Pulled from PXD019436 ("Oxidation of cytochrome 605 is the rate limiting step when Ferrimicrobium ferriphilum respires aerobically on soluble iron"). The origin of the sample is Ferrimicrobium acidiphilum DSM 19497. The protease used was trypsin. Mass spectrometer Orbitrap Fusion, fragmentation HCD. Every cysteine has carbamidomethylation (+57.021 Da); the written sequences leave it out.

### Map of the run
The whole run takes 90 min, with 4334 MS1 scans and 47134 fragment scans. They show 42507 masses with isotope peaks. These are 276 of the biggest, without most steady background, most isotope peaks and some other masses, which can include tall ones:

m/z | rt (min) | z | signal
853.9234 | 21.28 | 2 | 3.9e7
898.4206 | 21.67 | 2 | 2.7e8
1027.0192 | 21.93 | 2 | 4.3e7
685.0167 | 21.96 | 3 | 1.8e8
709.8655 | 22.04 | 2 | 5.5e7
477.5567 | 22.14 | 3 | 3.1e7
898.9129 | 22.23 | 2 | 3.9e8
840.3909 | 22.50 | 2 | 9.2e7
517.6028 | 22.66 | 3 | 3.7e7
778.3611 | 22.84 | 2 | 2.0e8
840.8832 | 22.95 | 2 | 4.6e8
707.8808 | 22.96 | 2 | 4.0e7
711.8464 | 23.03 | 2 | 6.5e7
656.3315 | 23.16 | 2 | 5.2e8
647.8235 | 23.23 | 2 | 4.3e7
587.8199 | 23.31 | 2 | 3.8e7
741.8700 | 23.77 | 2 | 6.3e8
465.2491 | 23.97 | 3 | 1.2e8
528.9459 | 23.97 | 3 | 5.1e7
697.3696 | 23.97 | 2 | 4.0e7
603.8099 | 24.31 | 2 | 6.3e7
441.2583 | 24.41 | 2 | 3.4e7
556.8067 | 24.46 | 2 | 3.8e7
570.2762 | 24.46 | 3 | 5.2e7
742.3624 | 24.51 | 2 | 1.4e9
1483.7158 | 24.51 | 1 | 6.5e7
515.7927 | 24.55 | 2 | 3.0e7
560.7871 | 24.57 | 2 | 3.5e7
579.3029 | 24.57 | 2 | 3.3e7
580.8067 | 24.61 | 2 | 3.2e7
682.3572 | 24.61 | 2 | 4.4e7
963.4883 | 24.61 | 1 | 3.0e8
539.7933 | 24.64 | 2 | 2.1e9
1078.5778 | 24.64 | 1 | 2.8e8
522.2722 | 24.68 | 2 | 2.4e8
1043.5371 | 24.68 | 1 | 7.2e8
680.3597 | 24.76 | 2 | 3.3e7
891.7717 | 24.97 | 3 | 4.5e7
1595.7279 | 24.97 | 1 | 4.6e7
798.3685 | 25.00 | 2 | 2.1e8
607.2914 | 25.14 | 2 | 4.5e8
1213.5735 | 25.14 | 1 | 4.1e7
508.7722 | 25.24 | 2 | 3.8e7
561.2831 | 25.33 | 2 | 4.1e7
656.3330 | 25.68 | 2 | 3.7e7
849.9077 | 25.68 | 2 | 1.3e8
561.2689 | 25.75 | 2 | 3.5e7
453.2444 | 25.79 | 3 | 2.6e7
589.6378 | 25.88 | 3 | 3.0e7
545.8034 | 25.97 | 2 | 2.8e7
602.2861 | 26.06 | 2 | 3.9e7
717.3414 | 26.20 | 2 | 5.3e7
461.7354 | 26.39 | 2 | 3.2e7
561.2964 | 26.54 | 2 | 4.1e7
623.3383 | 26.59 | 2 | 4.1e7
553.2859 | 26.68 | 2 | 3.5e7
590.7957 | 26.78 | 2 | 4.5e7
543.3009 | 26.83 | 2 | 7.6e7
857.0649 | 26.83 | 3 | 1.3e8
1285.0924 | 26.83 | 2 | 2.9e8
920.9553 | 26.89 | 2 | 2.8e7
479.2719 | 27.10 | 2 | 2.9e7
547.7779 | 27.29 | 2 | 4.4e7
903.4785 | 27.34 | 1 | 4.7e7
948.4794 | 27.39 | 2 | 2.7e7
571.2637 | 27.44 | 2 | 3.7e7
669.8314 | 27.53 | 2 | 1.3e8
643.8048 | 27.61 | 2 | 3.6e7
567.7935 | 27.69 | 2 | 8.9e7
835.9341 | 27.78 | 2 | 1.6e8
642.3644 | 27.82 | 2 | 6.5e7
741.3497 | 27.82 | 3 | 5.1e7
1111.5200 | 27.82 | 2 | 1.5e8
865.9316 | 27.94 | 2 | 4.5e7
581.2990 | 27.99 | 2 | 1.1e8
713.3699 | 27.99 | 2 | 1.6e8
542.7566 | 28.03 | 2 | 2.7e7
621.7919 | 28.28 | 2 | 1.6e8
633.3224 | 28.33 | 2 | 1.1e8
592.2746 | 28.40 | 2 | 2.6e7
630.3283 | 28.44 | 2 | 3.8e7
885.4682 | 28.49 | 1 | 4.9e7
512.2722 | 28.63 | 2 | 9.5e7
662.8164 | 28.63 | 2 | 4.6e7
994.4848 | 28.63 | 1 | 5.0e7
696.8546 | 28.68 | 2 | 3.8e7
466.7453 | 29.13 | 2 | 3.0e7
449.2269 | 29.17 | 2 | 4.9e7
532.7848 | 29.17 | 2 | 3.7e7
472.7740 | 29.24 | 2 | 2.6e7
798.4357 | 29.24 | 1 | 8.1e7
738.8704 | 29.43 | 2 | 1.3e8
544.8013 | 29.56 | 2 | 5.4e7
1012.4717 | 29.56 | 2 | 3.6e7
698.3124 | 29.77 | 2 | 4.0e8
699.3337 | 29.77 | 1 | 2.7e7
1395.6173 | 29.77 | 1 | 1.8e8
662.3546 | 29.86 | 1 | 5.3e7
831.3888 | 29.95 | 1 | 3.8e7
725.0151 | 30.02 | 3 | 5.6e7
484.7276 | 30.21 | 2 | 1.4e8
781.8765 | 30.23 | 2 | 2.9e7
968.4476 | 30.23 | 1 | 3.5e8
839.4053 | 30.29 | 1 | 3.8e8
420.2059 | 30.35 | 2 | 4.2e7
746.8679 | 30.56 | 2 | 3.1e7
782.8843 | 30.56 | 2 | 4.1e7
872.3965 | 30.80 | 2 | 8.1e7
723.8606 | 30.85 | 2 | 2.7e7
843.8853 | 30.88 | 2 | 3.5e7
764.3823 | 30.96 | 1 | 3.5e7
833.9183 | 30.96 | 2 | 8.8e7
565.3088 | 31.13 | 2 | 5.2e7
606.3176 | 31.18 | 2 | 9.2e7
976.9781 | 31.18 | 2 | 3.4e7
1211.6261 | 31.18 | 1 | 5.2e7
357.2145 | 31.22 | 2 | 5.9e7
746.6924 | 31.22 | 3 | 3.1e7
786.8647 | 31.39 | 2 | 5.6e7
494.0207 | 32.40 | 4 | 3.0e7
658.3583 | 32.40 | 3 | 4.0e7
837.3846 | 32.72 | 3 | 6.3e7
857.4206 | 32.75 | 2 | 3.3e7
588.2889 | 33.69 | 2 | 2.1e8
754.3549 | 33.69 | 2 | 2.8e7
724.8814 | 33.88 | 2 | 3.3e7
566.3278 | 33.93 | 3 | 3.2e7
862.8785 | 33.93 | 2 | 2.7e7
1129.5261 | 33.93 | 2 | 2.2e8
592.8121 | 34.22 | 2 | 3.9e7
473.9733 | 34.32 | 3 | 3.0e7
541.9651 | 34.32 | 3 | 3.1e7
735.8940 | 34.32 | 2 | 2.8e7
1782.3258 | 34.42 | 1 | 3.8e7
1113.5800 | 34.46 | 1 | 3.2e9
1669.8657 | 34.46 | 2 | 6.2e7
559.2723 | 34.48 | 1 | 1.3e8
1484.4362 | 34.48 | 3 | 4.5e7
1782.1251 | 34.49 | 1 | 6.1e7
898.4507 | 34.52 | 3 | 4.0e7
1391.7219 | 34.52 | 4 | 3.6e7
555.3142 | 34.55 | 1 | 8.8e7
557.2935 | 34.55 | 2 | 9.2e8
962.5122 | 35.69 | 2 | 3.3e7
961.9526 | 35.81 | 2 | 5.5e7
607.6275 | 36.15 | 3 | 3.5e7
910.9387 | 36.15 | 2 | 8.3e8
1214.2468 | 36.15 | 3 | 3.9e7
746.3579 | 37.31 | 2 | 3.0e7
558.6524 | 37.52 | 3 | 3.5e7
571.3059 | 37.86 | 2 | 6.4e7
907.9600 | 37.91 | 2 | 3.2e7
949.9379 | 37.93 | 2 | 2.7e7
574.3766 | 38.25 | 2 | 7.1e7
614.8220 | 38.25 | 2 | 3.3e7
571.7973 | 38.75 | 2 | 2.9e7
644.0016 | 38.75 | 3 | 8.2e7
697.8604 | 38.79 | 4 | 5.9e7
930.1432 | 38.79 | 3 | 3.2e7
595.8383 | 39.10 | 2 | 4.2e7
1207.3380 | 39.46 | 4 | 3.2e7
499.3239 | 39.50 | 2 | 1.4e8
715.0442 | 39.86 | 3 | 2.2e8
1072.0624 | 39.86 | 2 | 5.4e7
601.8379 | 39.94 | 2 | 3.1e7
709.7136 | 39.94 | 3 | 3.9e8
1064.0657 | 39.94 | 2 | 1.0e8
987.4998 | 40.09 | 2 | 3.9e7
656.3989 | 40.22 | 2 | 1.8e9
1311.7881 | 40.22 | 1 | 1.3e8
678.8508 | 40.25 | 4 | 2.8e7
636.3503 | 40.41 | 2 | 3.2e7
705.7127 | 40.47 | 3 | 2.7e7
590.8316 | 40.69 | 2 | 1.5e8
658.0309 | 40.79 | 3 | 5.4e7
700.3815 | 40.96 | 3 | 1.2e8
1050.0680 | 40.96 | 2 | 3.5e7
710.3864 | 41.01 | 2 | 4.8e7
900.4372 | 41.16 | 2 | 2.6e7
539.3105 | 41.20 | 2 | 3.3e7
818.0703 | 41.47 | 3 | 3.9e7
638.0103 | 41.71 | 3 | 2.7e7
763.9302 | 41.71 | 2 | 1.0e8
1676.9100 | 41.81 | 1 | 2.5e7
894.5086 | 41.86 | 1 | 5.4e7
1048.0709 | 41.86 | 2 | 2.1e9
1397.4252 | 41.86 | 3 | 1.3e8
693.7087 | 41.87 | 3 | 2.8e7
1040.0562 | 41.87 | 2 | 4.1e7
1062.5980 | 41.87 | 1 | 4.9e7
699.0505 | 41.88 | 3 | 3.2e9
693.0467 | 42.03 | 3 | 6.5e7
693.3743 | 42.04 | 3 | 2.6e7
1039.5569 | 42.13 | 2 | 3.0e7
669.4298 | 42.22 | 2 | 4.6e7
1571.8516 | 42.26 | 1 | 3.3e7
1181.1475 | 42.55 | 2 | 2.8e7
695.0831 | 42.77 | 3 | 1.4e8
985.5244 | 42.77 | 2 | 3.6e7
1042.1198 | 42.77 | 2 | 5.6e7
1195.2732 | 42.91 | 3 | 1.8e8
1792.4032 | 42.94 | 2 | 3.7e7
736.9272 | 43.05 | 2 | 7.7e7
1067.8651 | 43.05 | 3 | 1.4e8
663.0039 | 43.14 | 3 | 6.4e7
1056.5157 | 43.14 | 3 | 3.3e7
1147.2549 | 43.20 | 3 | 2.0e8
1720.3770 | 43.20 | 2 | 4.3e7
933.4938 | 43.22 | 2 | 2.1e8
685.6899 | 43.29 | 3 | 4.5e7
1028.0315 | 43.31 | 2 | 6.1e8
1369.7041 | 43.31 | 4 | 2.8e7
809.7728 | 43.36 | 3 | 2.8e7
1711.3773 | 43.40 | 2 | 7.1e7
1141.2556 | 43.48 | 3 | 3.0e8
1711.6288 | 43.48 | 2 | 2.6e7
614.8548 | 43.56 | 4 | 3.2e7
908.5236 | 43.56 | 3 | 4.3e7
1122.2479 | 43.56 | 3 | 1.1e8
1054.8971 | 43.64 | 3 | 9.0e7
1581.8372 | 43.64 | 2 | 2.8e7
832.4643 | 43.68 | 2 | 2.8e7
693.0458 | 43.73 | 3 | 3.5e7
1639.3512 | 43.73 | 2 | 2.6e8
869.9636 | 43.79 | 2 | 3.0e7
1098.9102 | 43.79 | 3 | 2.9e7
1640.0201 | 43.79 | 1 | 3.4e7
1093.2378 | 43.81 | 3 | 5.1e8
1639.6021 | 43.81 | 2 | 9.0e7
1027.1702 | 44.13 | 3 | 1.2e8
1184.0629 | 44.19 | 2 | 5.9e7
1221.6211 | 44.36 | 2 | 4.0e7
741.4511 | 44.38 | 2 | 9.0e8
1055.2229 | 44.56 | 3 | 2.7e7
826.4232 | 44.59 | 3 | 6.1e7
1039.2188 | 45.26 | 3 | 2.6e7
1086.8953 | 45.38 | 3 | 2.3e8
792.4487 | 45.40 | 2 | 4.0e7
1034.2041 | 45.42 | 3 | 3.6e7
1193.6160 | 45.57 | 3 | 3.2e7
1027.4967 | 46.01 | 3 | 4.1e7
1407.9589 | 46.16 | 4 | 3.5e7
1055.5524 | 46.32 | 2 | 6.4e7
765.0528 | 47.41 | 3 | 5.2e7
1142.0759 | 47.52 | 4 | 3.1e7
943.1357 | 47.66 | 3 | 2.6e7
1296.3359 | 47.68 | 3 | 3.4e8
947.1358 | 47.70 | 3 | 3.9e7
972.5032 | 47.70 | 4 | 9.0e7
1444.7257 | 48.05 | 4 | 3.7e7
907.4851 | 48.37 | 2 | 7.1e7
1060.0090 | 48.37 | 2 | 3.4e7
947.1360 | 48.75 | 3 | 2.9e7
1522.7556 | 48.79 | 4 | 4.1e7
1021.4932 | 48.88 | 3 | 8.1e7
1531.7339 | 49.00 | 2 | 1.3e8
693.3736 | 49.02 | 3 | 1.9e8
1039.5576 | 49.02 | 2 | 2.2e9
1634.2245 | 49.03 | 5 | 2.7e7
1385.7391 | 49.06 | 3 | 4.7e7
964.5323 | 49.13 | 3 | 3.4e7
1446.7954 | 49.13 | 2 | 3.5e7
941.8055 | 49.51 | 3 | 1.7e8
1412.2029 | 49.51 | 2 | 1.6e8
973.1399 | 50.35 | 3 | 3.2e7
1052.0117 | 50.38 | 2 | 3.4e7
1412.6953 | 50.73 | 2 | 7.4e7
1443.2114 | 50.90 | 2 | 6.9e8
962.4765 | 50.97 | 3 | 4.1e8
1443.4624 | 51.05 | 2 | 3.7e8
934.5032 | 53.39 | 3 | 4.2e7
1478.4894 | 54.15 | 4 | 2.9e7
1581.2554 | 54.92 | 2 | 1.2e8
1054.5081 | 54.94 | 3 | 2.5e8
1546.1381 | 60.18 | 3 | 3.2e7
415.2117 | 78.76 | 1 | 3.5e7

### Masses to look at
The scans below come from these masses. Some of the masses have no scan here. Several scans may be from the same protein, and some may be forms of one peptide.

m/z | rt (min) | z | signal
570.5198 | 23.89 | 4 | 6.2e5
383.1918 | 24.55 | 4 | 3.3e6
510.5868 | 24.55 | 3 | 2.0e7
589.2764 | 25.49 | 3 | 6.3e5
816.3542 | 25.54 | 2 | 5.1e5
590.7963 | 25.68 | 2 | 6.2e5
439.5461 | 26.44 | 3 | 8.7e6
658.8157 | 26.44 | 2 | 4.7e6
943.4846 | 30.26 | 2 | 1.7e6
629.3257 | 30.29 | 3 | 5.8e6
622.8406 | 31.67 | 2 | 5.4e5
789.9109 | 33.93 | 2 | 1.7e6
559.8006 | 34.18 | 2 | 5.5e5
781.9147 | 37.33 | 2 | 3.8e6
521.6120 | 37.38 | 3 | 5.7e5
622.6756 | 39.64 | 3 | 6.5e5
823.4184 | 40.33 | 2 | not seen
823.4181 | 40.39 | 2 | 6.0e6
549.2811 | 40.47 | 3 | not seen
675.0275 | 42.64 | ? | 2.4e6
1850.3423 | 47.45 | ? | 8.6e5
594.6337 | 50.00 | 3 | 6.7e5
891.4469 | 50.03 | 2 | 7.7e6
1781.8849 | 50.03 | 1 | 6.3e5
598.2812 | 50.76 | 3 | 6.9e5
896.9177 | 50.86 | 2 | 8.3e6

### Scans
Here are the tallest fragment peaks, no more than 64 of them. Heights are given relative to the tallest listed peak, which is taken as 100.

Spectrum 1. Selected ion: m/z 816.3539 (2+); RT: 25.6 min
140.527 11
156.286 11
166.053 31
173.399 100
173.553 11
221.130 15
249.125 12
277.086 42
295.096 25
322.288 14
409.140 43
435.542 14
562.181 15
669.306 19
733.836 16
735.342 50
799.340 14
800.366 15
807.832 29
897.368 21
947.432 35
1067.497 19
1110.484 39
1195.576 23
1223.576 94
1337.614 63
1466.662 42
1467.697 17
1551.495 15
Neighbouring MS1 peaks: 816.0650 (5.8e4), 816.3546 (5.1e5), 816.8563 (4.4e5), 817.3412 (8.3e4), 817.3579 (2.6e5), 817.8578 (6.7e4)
Top candidate: FTDQSRPDYINEM(+15.99) 0.99
Peak assignments: y1 = 166.053, y2 = 295.096, y3 = 409.140, y7 = 897.368, b2 = 249.125, b6 = 735.342, b8 = 947.432, b9 = 1110.484, b10 = 1223.576, b11 = 1337.614, b11 2+ = 669.306, b12 = 1466.662, b12 2+ = 733.836, y2-H2O = 277.086, a2 = 221.130, a10 = 1195.576, precursor-NH3 2+ = 807.832

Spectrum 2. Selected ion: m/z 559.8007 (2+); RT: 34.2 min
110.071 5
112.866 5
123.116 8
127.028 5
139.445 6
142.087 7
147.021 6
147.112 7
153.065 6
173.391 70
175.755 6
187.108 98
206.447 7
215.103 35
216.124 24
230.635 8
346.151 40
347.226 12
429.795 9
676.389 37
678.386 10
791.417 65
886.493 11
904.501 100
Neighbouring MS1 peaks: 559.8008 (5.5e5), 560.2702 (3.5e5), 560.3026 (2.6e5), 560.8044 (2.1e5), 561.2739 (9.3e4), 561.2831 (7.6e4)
Top candidate: DVLDTLDTVK 0.99
Peak assignments: y1 = 147.112, y3 = 347.226, y6 = 676.389, y7 = 791.417, y8 = 904.501, b2 = 215.103, y8-H2O = 886.493, a2 = 187.108

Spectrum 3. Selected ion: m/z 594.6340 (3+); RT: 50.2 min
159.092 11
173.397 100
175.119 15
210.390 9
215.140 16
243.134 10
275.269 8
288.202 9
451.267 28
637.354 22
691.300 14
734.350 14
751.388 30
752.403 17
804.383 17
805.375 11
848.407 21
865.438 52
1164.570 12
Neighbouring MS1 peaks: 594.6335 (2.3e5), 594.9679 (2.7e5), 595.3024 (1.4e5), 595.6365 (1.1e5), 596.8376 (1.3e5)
Top candidate: IEDFLDALNNWYIR 0.99
Peak assignments: y1 = 175.119, y2 = 288.202, y3 = 451.267, y4 = 637.354, y5 = 751.388, y6 = 865.438, y9 = 1164.570, b2 = 243.134, b7 = 804.383, y6-NH3 = 848.407, a2 = 215.140, imm W = 159.092

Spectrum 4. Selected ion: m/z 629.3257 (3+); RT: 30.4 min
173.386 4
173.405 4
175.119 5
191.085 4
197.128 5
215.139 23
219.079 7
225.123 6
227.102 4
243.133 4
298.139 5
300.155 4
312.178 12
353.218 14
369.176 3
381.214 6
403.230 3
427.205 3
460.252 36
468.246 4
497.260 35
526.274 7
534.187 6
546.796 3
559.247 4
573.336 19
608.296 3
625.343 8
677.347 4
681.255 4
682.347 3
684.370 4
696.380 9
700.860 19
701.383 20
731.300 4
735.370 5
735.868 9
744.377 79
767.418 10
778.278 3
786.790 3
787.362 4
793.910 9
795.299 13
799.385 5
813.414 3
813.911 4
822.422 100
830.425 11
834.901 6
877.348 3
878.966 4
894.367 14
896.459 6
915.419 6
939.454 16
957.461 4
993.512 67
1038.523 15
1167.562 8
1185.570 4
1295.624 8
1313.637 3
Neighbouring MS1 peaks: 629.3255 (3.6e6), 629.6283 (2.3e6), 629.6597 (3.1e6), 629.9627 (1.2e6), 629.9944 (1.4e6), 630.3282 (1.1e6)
Top candidate: ELGVSGREEVEQLGIDR 0.99
Peak assignments: y1 = 175.119, y3 = 403.230, y4 = 460.252, y5 = 573.336, y12 2+ = 700.860, y13 2+ = 744.377, y14 2+ = 793.910, y15 2+ = 822.422, y16 2+ = 878.966, b2 = 243.133, b3 = 300.155, b9 = 957.461, b11 = 1185.570, b12 = 1313.637, y6-NH3 = 684.370, y7-NH3 = 813.414, y13-H2O 2+ = 735.370, y13-NH3 2+ = 735.868, y15-NH3 2+ = 813.911, b2-H2O = 225.123, b4-H2O = 381.214, b5-H2O = 468.246, b7-NH3 = 682.347, b9-H2O = 939.454, b10-H2O = 1038.523, b11-H2O = 1167.562, b12-H2O = 1295.624, a2 = 215.139
Likely also present: M(+15.99)AADEFNVPEAAVVDHR (3+, m/z 629.63): b2 = 219.079, y2 = 312.178, y3 = 427.205, y4 = 526.274, b5 = 534.187, y5 = 625.343, b6 = 681.255, y6 = 696.380, y7 = 767.418, b7 = 795.299, b8 = 894.367, y8 = 896.459, y9 = 993.512

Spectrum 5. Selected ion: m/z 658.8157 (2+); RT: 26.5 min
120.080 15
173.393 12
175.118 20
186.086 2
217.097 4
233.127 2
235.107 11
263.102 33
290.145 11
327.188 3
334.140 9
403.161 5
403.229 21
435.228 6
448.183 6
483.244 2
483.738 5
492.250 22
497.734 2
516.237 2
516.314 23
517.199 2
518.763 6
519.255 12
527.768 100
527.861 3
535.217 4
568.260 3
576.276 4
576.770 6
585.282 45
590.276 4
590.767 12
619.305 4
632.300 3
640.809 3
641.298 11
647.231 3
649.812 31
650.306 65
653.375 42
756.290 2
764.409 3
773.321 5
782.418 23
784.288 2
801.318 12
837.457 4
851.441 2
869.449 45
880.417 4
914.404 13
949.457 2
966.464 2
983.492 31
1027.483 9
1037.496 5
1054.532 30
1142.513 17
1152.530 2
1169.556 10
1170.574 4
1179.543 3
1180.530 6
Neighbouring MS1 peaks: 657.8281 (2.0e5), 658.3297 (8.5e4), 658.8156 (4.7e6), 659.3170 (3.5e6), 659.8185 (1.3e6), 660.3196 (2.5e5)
Top candidate: FDANSEHLLDR 0.99
Peak assignments: y1 = 175.118, y2 = 290.145, y3 = 403.229, y4 = 516.314, y5 = 653.375, y5 2+ = 327.188, y6 = 782.418, y7 = 869.449, y7 2+ = 435.228, y8 = 983.492, y8 2+ = 492.250, y9 = 1054.532, y9 2+ = 527.768, y10 = 1169.556, y10 2+ = 585.282, b2 = 263.102, b3 = 334.140, b4 = 448.183, b5 = 535.217, b7 = 801.318, b8 = 914.404, b9 = 1027.483, b10 = 1142.513, y6-H2O = 764.409, y7-H2O = 851.441, y8-NH3 = 966.464, y8-H2O 2+ = 483.244, y8-NH3 2+ = 483.738, y9-NH3 = 1037.496, y9-H2O 2+ = 518.763, y9-NH3 2+ = 519.255, y10-NH3 = 1152.530, y10-H2O 2+ = 576.276, y10-NH3 2+ = 576.770, b6-NH3 = 647.231, b7-NH3 = 784.288, a2 = 235.107, a7 = 773.321, precursor-H2O 2+ = 649.812, precursor-NH3 2+ = 650.306, int AN = 186.086, imm F = 120.080

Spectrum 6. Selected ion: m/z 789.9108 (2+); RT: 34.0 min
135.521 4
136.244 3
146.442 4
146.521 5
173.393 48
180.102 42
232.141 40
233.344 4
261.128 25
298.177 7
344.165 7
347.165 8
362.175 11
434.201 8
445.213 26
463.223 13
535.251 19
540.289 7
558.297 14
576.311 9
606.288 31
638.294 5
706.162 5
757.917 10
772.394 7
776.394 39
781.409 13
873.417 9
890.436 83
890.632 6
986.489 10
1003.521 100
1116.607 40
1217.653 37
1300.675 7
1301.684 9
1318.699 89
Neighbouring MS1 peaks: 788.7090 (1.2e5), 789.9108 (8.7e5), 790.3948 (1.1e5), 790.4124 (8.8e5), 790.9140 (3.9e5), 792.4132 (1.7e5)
Top candidate: IM(+15.99)TTLLNGLATSN(+0.98)GR 0.99
Peak assignments: y2 = 232.141, y3 = 347.165, y4 = 434.201, y5 = 535.251, y6 = 606.288, y8 = 776.394, y9 = 890.436, y10 = 1003.521, y11 = 1116.607, y12 = 1217.653, y13 = 1318.699, b2 = 261.128, b3 = 362.175, b4 = 463.223, b5 = 576.311, y9-NH3 = 873.417, y10-NH3 = 986.489, y13-NH3 = 1301.684, b3-CH4SO = 298.177, b3-H2O = 344.165, b4-H2O = 445.213, b5-H2O = 558.297, precursor-CH4SO 2+ = 757.917, precursor-NH3 2+ = 781.409

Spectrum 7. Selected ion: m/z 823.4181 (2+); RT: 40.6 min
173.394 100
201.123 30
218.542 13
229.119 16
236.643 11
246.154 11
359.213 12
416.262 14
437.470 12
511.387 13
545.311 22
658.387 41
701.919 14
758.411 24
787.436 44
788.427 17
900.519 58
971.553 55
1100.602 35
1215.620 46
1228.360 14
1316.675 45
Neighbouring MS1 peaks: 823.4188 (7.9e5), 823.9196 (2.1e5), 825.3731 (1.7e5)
Top candidate: DLTTDEALELEGLAR 0.99
Peak assignments: y2 = 246.154, y4 = 416.262, y5 = 545.311, y6 = 658.387, y7 = 787.436, y8 = 900.519, y9 = 971.553, y10 = 1100.602, y11 = 1215.620, y12 = 1316.675, b2 = 229.119, a2 = 201.123

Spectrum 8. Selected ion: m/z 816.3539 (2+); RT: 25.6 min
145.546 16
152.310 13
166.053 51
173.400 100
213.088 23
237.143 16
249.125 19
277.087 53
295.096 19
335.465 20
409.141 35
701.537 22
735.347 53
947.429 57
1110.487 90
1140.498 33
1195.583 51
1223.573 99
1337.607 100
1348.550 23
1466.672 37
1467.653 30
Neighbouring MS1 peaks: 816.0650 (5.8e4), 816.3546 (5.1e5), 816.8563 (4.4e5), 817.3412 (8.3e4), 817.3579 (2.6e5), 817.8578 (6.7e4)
Same precursor as scan 1 and at about the same time. The peaks in common include that scan's b8, b9, b10, b11, b12, y1, y2 and y3.
Top candidate: FTDQSRPDYINEM(+15.99) 0.99
Peak assignments: y1 = 166.053, y2 = 295.096, y3 = 409.141, y9 = 1140.498, b2 = 249.125, b6 = 735.347, b8 = 947.429, b9 = 1110.487, b10 = 1223.573, b11 = 1337.607, b12 = 1466.672, y2-H2O = 277.087, a10 = 1195.583, int PD = 213.088

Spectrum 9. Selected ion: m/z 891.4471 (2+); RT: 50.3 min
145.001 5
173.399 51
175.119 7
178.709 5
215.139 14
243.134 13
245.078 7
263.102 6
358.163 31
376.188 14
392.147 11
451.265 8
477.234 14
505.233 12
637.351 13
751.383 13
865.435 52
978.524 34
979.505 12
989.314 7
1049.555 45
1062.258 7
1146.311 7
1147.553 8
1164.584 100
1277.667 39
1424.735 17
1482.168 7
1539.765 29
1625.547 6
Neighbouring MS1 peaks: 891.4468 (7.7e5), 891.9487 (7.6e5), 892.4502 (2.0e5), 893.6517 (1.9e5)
Same neutral mass as scan 3, at another charge and at about the same time. Recurring here: that scan's b2, y1, y3, y4, y5, y6 and y9.
Top candidate: IEDFLDALNNWYIR 0.99
Peak assignments: y1 = 175.119, y3 = 451.265, y4 = 637.351, y5 = 751.383, y6 = 865.435, y7 = 978.524, y8 = 1049.555, y9 = 1164.584, y10 = 1277.667, y11 = 1424.735, y12 = 1539.765, b2 = 243.134, b3 = 358.163, b4 = 505.233, y9-NH3 = 1147.553, a2 = 215.139, a4 = 477.234, int ED = 245.078, int DF = 263.102, int DFL = 376.188, int EDF = 392.147

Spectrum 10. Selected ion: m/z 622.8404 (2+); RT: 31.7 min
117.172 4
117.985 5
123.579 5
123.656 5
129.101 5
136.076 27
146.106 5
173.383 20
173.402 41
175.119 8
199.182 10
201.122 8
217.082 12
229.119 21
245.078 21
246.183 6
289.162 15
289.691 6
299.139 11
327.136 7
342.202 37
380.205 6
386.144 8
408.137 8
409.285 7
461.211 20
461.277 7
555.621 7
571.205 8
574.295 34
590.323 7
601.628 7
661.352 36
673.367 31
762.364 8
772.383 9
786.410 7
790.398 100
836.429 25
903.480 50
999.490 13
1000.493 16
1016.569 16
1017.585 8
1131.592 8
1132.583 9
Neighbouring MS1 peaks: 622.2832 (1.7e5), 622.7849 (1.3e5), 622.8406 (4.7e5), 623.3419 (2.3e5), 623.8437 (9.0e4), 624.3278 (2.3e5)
Top candidate: LDLIEAETNVK 0.99
Peak assignments: y2 = 246.183, y4 = 461.277, y5 = 590.323, y6 = 661.352, y7 = 790.398, y8 = 903.480, y9 = 1016.569, y10 = 1131.592, b2 = 229.119, b3 = 342.202, b9 = 999.490, y1-H2O = 129.101, y7-H2O = 772.383, a2 = 201.122

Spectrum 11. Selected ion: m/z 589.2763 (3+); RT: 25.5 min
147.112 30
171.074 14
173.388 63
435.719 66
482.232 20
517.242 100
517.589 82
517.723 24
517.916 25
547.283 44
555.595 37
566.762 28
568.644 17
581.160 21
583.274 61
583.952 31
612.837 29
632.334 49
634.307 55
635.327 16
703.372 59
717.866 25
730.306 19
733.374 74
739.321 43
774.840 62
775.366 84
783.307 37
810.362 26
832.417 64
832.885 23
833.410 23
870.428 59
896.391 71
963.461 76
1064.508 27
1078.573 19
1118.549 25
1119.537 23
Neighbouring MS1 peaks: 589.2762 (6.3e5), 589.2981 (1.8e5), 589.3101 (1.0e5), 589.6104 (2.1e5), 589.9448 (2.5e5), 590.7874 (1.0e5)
Top candidate: TDDHQWIHVDTEAAK 0.99
Peak assignments: y1 = 147.112, y6 = 634.307, y7 = 733.374, y8 = 870.428, y8 2+ = 435.719, y12 2+ = 717.866, y13 2+ = 775.366, y14 2+ = 832.885, y14 3+ = 555.595, b6 = 783.307, b7 = 896.391, b9 2+ = 566.762, b12 2+ = 739.321, b13 2+ = 774.840, b14 2+ = 810.362, b12-H2O 2+ = 730.306, precursor-H2O 3+ = 583.274

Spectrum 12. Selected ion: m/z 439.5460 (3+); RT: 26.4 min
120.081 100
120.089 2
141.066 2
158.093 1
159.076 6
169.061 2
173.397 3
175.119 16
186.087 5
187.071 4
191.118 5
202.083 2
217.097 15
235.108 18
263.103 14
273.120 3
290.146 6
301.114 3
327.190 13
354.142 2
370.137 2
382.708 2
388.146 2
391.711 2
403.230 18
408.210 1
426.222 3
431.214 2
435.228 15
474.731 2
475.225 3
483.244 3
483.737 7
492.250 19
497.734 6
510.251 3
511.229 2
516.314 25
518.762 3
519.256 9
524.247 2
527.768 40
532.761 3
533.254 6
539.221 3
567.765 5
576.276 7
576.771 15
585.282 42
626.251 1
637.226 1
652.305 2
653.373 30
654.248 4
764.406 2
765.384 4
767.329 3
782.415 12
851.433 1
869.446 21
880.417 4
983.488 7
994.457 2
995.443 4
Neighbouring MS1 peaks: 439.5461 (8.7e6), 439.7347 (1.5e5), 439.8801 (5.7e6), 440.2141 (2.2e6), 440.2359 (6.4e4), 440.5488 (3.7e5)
Same neutral mass as scan 5, in a different charge state and at about the same time. Shared peaks include that scan's y5 2+, y6, y7, y7 2+, y8, y8 2+, y9 2+ and y10 2+.
Top candidate: FDANSEHLLDR 0.99
Peak assignments: y1 = 175.119, y2 = 290.146, y3 = 403.230, y4 = 516.314, y5 = 653.373, y5 2+ = 327.190, y6 = 782.415, y6 2+ = 391.711, y7 = 869.446, y7 2+ = 435.228, y8 = 983.488, y8 2+ = 492.250, y9 2+ = 527.768, y10 2+ = 585.282, b2 = 263.103, y1-NH3 = 158.093, y2-NH3 = 273.120, y6-H2O = 764.406, y6-NH3 = 765.384, y6-H2O 2+ = 382.708, y7-H2O = 851.433, y7-H2O 2+ = 426.222, y8-H2O 2+ = 483.244, y8-NH3 2+ = 483.737, y9-H2O 2+ = 518.762, y9-NH3 2+ = 519.256, y10-H2O 2+ = 576.276, y10-NH3 2+ = 576.771, a2 = 235.108, int DA-CO = 159.076, int AN = 186.087, int DA = 187.071, int NS = 202.083, int DAN = 301.114, int SEH = 354.142, int DANS = 388.146, imm F = 120.081

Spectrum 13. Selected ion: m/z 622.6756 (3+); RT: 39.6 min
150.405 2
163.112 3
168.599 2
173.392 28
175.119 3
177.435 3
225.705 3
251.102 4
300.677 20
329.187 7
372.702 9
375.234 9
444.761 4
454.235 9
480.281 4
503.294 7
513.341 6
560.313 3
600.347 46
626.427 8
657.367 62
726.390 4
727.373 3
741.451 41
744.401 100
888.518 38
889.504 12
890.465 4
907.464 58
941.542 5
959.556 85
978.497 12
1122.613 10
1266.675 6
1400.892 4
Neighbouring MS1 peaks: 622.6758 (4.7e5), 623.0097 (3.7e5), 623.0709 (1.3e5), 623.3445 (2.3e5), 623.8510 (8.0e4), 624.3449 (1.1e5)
Top candidate: KLASLLDFAYSGPQSLR 0.99
Peak assignments: y1 = 175.119, y3 = 375.234, y4 = 503.294, y5 = 600.347, y5 2+ = 300.677, y6 = 657.367, y6 2+ = 329.187, y7 = 744.401, y7 2+ = 372.702, y8 = 907.464, y8 2+ = 454.235, y9 = 978.497, b5 = 513.341, b6 = 626.427, b7 = 741.451, b8 = 888.518, b8 2+ = 444.761, b9 = 959.556, b9 2+ = 480.281, b10 = 1122.613, b12 = 1266.675, y7-H2O = 726.390, y7-NH3 = 727.373, b9-H2O = 941.542, int YS = 251.102

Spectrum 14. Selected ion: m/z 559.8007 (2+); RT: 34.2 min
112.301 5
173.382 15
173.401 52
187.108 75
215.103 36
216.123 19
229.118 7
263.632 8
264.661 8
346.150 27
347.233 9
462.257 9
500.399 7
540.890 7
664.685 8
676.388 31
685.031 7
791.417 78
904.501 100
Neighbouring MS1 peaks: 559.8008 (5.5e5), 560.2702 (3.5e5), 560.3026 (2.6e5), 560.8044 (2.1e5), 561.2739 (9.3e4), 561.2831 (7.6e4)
Same precursor as scan 2 and at about the same time. Recurring here: that scan's b2, y3, y6, y7 and y8.
Top candidate: DVLDTLDTVK 0.99
Peak assignments: y3 = 347.233, y4 = 462.257, y6 = 676.388, y7 = 791.417, y8 = 904.501, b2 = 215.103, a2 = 187.108, int LD = 229.118

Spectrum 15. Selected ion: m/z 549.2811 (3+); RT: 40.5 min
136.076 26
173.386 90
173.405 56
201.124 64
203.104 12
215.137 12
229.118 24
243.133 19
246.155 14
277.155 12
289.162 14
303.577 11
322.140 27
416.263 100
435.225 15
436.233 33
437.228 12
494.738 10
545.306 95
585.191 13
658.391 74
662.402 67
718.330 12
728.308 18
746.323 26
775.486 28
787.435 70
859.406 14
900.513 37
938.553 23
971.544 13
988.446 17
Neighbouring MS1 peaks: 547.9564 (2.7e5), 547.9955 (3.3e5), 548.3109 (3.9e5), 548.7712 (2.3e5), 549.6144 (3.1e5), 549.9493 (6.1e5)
Same neutral mass as scan 7, in a different charge state and at about the same time. The peaks in common include scan 7's b2, y2, y4, y5, y6, y7, y8 and y9.
Top candidate: DLTTDEALELEGLAR 0.99
Peak assignments: y2 = 246.155, y4 = 416.263, y5 = 545.306, y6 = 658.391, y7 = 787.435, y8 = 900.513, y9 = 971.544, b2 = 229.118, b7 = 746.323, b8 = 859.406, b9 = 988.446, b7-H2O = 728.308, a2 = 201.124, a7 = 718.330, int TT = 203.104, int LT = 215.137, int LE = 243.133

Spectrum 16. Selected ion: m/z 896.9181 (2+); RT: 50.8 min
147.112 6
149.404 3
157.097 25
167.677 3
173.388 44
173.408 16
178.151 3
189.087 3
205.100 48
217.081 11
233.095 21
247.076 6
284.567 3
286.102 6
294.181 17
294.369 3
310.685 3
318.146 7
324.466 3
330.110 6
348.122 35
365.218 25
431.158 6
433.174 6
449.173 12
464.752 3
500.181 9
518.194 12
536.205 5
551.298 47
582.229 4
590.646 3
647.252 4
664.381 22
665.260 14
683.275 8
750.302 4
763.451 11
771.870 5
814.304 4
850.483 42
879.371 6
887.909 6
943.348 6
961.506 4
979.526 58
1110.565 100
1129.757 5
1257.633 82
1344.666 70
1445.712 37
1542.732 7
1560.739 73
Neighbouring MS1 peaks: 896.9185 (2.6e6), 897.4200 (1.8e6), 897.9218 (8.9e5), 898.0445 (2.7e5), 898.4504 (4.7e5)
Top candidate: TMDTSFMESVIWAFK 0.99
Peak assignments: y1 = 147.112, y2 = 294.181, y3 = 365.218, y4 = 551.298, y5 = 664.381, y6 = 763.451, y7 = 850.483, y8 = 979.526, y9 = 1110.565, y10 = 1257.633, y11 = 1344.666, y12 = 1445.712, y13 = 1560.739, b2 = 233.095, b3 = 348.122, b4 = 449.173, b5 = 536.205, b6 = 683.275, b7 = 814.304, b8 = 943.348, y8-H2O = 961.506, y13-H2O = 1542.732, y13-H2O 2+ = 771.870, b3-H2O = 330.110, b4-H2O = 431.158, b5-H2O = 518.194, b6-H2O = 665.260, a2 = 205.100, precursor-H2O 2+ = 887.909, int TS = 189.087, int DT = 217.081, int MD = 247.076

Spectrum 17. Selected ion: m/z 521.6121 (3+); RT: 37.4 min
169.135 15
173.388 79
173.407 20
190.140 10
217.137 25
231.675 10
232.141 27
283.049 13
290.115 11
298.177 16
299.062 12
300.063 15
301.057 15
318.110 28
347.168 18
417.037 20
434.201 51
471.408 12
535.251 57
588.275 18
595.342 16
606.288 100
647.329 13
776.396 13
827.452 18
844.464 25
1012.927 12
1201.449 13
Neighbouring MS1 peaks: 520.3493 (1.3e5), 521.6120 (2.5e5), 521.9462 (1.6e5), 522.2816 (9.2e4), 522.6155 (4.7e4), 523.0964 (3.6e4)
Compared with scan 6, this peptide measures about 15.99 Da lighter. Shared peaks include that scan's y2, y3, y4, y5, y6 and y8.
Top candidate: IMTTLLNGLATSN(+0.98)GR 0.98
Peak assignments: y2 = 232.141, y3 = 347.168, y4 = 434.201, y5 = 535.251, y6 = 606.288, y8 = 776.396, b8 = 844.464, y6-H2O = 588.275, a2 = 217.137

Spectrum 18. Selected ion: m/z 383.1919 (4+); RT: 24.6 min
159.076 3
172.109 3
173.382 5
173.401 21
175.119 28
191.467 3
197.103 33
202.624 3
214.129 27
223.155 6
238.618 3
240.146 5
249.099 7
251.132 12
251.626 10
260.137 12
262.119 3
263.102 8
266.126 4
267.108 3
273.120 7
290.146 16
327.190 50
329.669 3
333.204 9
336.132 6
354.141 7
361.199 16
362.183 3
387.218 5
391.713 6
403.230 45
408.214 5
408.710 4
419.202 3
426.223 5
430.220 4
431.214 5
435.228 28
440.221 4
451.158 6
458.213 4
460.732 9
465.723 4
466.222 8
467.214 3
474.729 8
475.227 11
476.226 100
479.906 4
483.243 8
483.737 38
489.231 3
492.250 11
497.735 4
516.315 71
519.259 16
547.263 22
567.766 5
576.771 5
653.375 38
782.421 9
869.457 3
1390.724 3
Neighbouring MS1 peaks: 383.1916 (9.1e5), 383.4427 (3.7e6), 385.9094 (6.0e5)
Relative to scan 5, the neutral mass is about 213.12 Da heavier. Recurring here: scan 5's y3, y4, y5, y5 2+, y6, y7, y7 2+ and y8 2+. Moved by the same mass: scan 5's b2 to 476.226 (b4 here), b3 to 547.263 (b5 here).
Top candidate: GRFDANSEHLLDR 0.99
Peak assignments: y1 = 175.119, y2 = 290.146, y3 = 403.230, y4 = 516.315, y5 = 653.375, y5 2+ = 327.190, y6 = 782.421, y6 2+ = 391.713, y7 = 869.457, y7 2+ = 435.228, y8 2+ = 492.250, b2 = 214.129, b3 = 361.199, b4 = 476.226, b4 2+ = 238.618, b5 = 547.263, y2-NH3 = 273.120, y7-H2O 2+ = 426.223, y8-H2O 2+ = 483.243, y8-NH3 2+ = 483.737, y9-NH3 2+ = 519.259, y10-NH3 2+ = 576.771, b2-NH3 = 197.103, b4-H2O = 458.213, a3 = 333.204, int EH-H2O = 249.099, int FD = 263.102, int EH = 267.108, int SEH-H2O = 336.132, int SEH = 354.141, int RFD = 419.202

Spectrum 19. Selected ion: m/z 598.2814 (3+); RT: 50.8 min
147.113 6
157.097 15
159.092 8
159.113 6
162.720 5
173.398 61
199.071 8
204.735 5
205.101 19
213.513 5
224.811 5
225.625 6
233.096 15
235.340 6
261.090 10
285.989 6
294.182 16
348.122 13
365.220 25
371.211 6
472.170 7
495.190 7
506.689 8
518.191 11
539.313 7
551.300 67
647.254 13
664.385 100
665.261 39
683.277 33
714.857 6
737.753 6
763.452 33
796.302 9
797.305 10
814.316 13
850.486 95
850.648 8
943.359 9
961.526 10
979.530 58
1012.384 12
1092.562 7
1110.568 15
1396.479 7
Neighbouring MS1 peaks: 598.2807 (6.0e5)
Same neutral mass as scan 16, in a different charge state and at about the same time. Shared peaks include that scan's y2, y3, y4, y5, y6, y7, y8 and y9.
Top candidate: TMDTSFMESVIWAFK 0.99
Peak assignments: y1 = 147.113, y2 = 294.182, y3 = 365.220, y4 = 551.300, y5 = 664.385, y6 = 763.452, y7 = 850.486, y8 = 979.530, y9 = 1110.568, b2 = 233.096, b3 = 348.122, b6 = 683.277, b7 = 814.316, b8 = 943.359, y8-H2O = 961.526, y9-H2O = 1092.562, y12-NH3 2+ = 714.857, b5-H2O = 518.191, b6-H2O = 665.261, b7-H2O = 796.302, b9-H2O = 1012.384, a2 = 205.101, int ME = 261.090, int IWA = 371.211, int SFME = 495.190, imm W = 159.092

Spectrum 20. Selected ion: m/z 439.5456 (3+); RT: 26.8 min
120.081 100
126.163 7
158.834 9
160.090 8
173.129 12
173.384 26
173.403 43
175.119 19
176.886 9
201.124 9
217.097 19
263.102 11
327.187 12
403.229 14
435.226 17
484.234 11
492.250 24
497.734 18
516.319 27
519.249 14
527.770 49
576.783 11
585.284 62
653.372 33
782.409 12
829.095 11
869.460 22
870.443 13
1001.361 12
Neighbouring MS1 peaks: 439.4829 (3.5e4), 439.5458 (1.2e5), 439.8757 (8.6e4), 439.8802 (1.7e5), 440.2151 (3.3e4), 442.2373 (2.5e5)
Same precursor as scan 12 and at about the same time. Shared peaks include scan 12's y5, y5 2+, y6, y7, y7 2+, y8 2+, y9 2+ and y10 2+.
Top candidate: FDANSEHLLDR 0.99
Peak assignments: y1 = 175.119, y3 = 403.229, y4 = 516.319, y5 = 653.372, y5 2+ = 327.187, y6 = 782.409, y7 = 869.460, y7 2+ = 435.226, y8 2+ = 492.250, y9 2+ = 527.770, y10 2+ = 585.284, b2 = 263.102, y9-NH3 2+ = 519.249, imm F = 120.081

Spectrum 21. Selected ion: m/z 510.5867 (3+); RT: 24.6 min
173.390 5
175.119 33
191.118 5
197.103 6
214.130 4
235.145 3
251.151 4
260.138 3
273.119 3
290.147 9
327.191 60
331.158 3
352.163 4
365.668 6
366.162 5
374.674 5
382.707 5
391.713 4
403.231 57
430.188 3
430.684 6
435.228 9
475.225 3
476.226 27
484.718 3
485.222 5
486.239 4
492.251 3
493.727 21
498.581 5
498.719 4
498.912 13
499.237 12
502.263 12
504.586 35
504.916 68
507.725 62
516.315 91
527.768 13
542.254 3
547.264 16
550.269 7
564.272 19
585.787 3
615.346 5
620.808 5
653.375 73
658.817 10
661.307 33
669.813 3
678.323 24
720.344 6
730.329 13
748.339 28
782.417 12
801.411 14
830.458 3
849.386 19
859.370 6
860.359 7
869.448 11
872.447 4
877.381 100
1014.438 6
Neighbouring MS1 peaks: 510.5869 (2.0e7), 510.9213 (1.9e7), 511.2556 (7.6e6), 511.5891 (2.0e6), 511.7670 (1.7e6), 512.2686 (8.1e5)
Same neutral mass as scan 18, at another charge and at about the same time. The peaks in common include that scan's y4, y5, y5 2+, y6, y6 2+, y7, y7 2+ and y8 2+.
Top candidate: GRFDANSEHLLDR 0.99
Peak assignments: y1 = 175.119, y2 = 290.147, y3 = 403.231, y4 = 516.315, y5 = 653.375, y5 2+ = 327.191, y6 = 782.417, y6 2+ = 391.713, y7 = 869.448, y7 2+ = 435.228, y8 2+ = 492.251, y9 2+ = 527.768, y11 2+ = 658.817, b2 = 214.130, b4 = 476.226, b5 = 547.264, b6 = 661.307, b6 2+ = 331.158, b7 = 748.339, b7 2+ = 374.674, b8 = 877.381, b9 = 1014.438, b9 2+ = 507.725, b10 2+ = 564.272, b11 2+ = 620.808, b12 2+ = 678.323, y2-NH3 = 273.119, y6-H2O 2+ = 382.707, b2-NH3 = 197.103, b7-H2O = 730.329, b7-H2O 2+ = 365.668, b7-NH3 2+ = 366.162, b8-H2O = 859.370, b8-NH3 = 860.359, b8-H2O 2+ = 430.188, b8-NH3 2+ = 430.684, b9-H2O 2+ = 498.719, b12-NH3 2+ = 669.813, a7 = 720.344, a8 = 849.386, precursor-H2O 3+ = 504.586, precursor-NH3 3+ = 504.916, int HL = 251.151

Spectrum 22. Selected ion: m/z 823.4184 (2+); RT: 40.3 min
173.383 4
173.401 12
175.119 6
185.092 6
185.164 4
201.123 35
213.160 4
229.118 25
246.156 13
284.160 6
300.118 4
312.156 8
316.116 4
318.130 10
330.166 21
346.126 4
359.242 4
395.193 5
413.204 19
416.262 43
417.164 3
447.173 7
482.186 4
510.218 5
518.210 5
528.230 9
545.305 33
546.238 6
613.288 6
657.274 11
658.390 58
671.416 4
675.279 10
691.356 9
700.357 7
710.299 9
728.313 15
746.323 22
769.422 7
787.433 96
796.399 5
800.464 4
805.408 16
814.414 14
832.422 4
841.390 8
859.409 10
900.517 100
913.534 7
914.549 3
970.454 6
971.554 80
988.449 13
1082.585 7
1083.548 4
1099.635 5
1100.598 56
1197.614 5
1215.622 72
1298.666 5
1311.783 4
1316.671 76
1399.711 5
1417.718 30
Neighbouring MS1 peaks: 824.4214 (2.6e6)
Same precursor as scan 7 and at about the same time. Shared peaks include scan 7's y5, y6, y7, y8, y9, y10, y11 and y12.
Top candidate: DLTTDEALELEGLAR 0.99
Peak assignments: y1 = 175.119, y2 = 246.156, y3 = 359.242, y4 = 416.262, y5 = 545.305, y6 = 658.390, y7 = 787.433, y8 = 900.517, y9 = 971.554, y10 = 1100.598, y11 = 1215.622, y12 = 1316.671, y13 = 1417.718, b2 = 229.118, b3 = 330.166, b5 = 546.238, b6 = 675.279, b7 = 746.323, b8 = 859.409, b9 = 988.449, y7-H2O = 769.422, y10-H2O = 1082.585, y11-H2O = 1197.614, y12-H2O = 1298.666, y13-H2O = 1399.711, y13-H2O 2+ = 700.357, b3-H2O = 312.156, b4-H2O = 413.204, b5-H2O = 528.230, b6-H2O = 657.274, b7-H2O = 728.313, b8-H2O = 841.390, a2 = 201.123, precursor-H2O 2+ = 814.414, int TTD-H2O = 300.118, int DEA = 316.116, int TTD = 318.130, int TDE = 346.126, int TDEA = 417.164, int TTDE = 447.173

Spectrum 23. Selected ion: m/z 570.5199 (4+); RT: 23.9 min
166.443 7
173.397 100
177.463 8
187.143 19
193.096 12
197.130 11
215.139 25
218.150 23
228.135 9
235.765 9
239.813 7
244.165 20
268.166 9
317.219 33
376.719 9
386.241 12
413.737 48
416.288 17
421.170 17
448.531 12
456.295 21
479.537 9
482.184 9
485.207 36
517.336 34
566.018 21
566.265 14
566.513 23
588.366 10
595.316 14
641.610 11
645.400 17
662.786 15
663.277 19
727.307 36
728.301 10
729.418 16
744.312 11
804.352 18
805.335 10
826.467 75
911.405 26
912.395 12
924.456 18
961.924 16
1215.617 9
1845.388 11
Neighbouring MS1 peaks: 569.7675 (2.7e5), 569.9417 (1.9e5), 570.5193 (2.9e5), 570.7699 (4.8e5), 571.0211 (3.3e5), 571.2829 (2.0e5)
Top candidate: SDHEEKNSYPHQ(+0.98)PGSLDLPK 0.65; alternatively SDHEEKN(+0.98)SYPHQPGSLDLPK 0.20
Peak assignments (first sequence): y2 = 244.165, y7 = 729.418, y8 = 826.467, y8 2+ = 413.737, y11 2+ = 595.316, b11 2+ = 662.786, b12 2+ = 727.307, b12 3+ = 485.207, b14 2+ = 804.352, b17 2+ = 961.924, b17 3+ = 641.610, precursor-H2O 4+ = 566.018, precursor-NH3 4+ = 566.265, precursor-NH3 4+ M+1 = 566.513

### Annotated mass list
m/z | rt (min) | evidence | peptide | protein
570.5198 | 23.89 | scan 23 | SDHEEKNSYPHQ(+0.98)PGSLDLPK (site uncertain) | ileS
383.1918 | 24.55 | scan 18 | GRFDANSEHLLDR | ileS
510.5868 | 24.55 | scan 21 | GRFDANSEHLLDR | ileS
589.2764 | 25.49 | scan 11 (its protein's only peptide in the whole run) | TDDHQWIHVDTEAAK | Putative enoyl-CoA hydratase 1 (A0A0D8FX69) (rests on one peptide)
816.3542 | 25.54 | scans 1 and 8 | FTDQSRPDYINEM(+15.99) | pcaF2
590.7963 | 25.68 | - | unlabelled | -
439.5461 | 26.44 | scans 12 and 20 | FDANSEHLLDR | ileS
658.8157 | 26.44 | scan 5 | FDANSEHLLDR | ileS
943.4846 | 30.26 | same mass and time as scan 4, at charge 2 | ELGVSGREEVEQLGIDR | ileS
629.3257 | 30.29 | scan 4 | ELGVSGREEVEQLGIDR | ileS
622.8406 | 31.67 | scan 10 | LDLIEAETNVK | ileS
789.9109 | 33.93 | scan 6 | IM(+15.99)TTLLNGLATSN(+0.98)GR | pcaF2
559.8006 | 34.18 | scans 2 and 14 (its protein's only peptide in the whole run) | DVLDTLDTVK | purA (rests on one peptide)
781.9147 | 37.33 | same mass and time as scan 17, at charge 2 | IMTTLLNGLATSN(+0.98)GR | pcaF2
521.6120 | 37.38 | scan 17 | IMTTLLNGLATSN(+0.98)GR | pcaF2
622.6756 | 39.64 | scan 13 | KLASLLDFAYSGPQSLR | madA
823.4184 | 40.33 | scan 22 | DLTTDEALELEGLAR | ileS
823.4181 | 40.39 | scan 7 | DLTTDEALELEGLAR | ileS
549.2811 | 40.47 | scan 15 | DLTTDEALELEGLAR | ileS
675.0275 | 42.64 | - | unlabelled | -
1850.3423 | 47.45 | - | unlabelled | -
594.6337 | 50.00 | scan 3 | IEDFLDALNNWYIR | ileS
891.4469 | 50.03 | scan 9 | IEDFLDALNNWYIR | ileS
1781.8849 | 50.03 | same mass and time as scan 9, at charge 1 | IEDFLDALNNWYIR | ileS
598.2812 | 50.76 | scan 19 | TMDTSFMESVIWAFK | ileS
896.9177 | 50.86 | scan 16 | TMDTSFMESVIWAFK | ileS

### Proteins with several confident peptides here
- Scans 1, 6, 8 and 17: 2 peptides of Beta-ketoadipyl-CoA thiolase (pcaF2, A0A0D8FSY7). These scans cover residues 138-150 and 352-366 of its 387 residues.
- Scans 3, 4, 5, 7, 9, 10, 12, 15, 16, 18, 19, 20, 21, 22 and 23: 8 peptides of Isoleucine--tRNA ligase (ileS, A0A0D8FWJ5). These scans cover residues 2-21, 109-125, 160-174, 697-709, 738-751, 874-884 and 971-985 of its 1070 residues.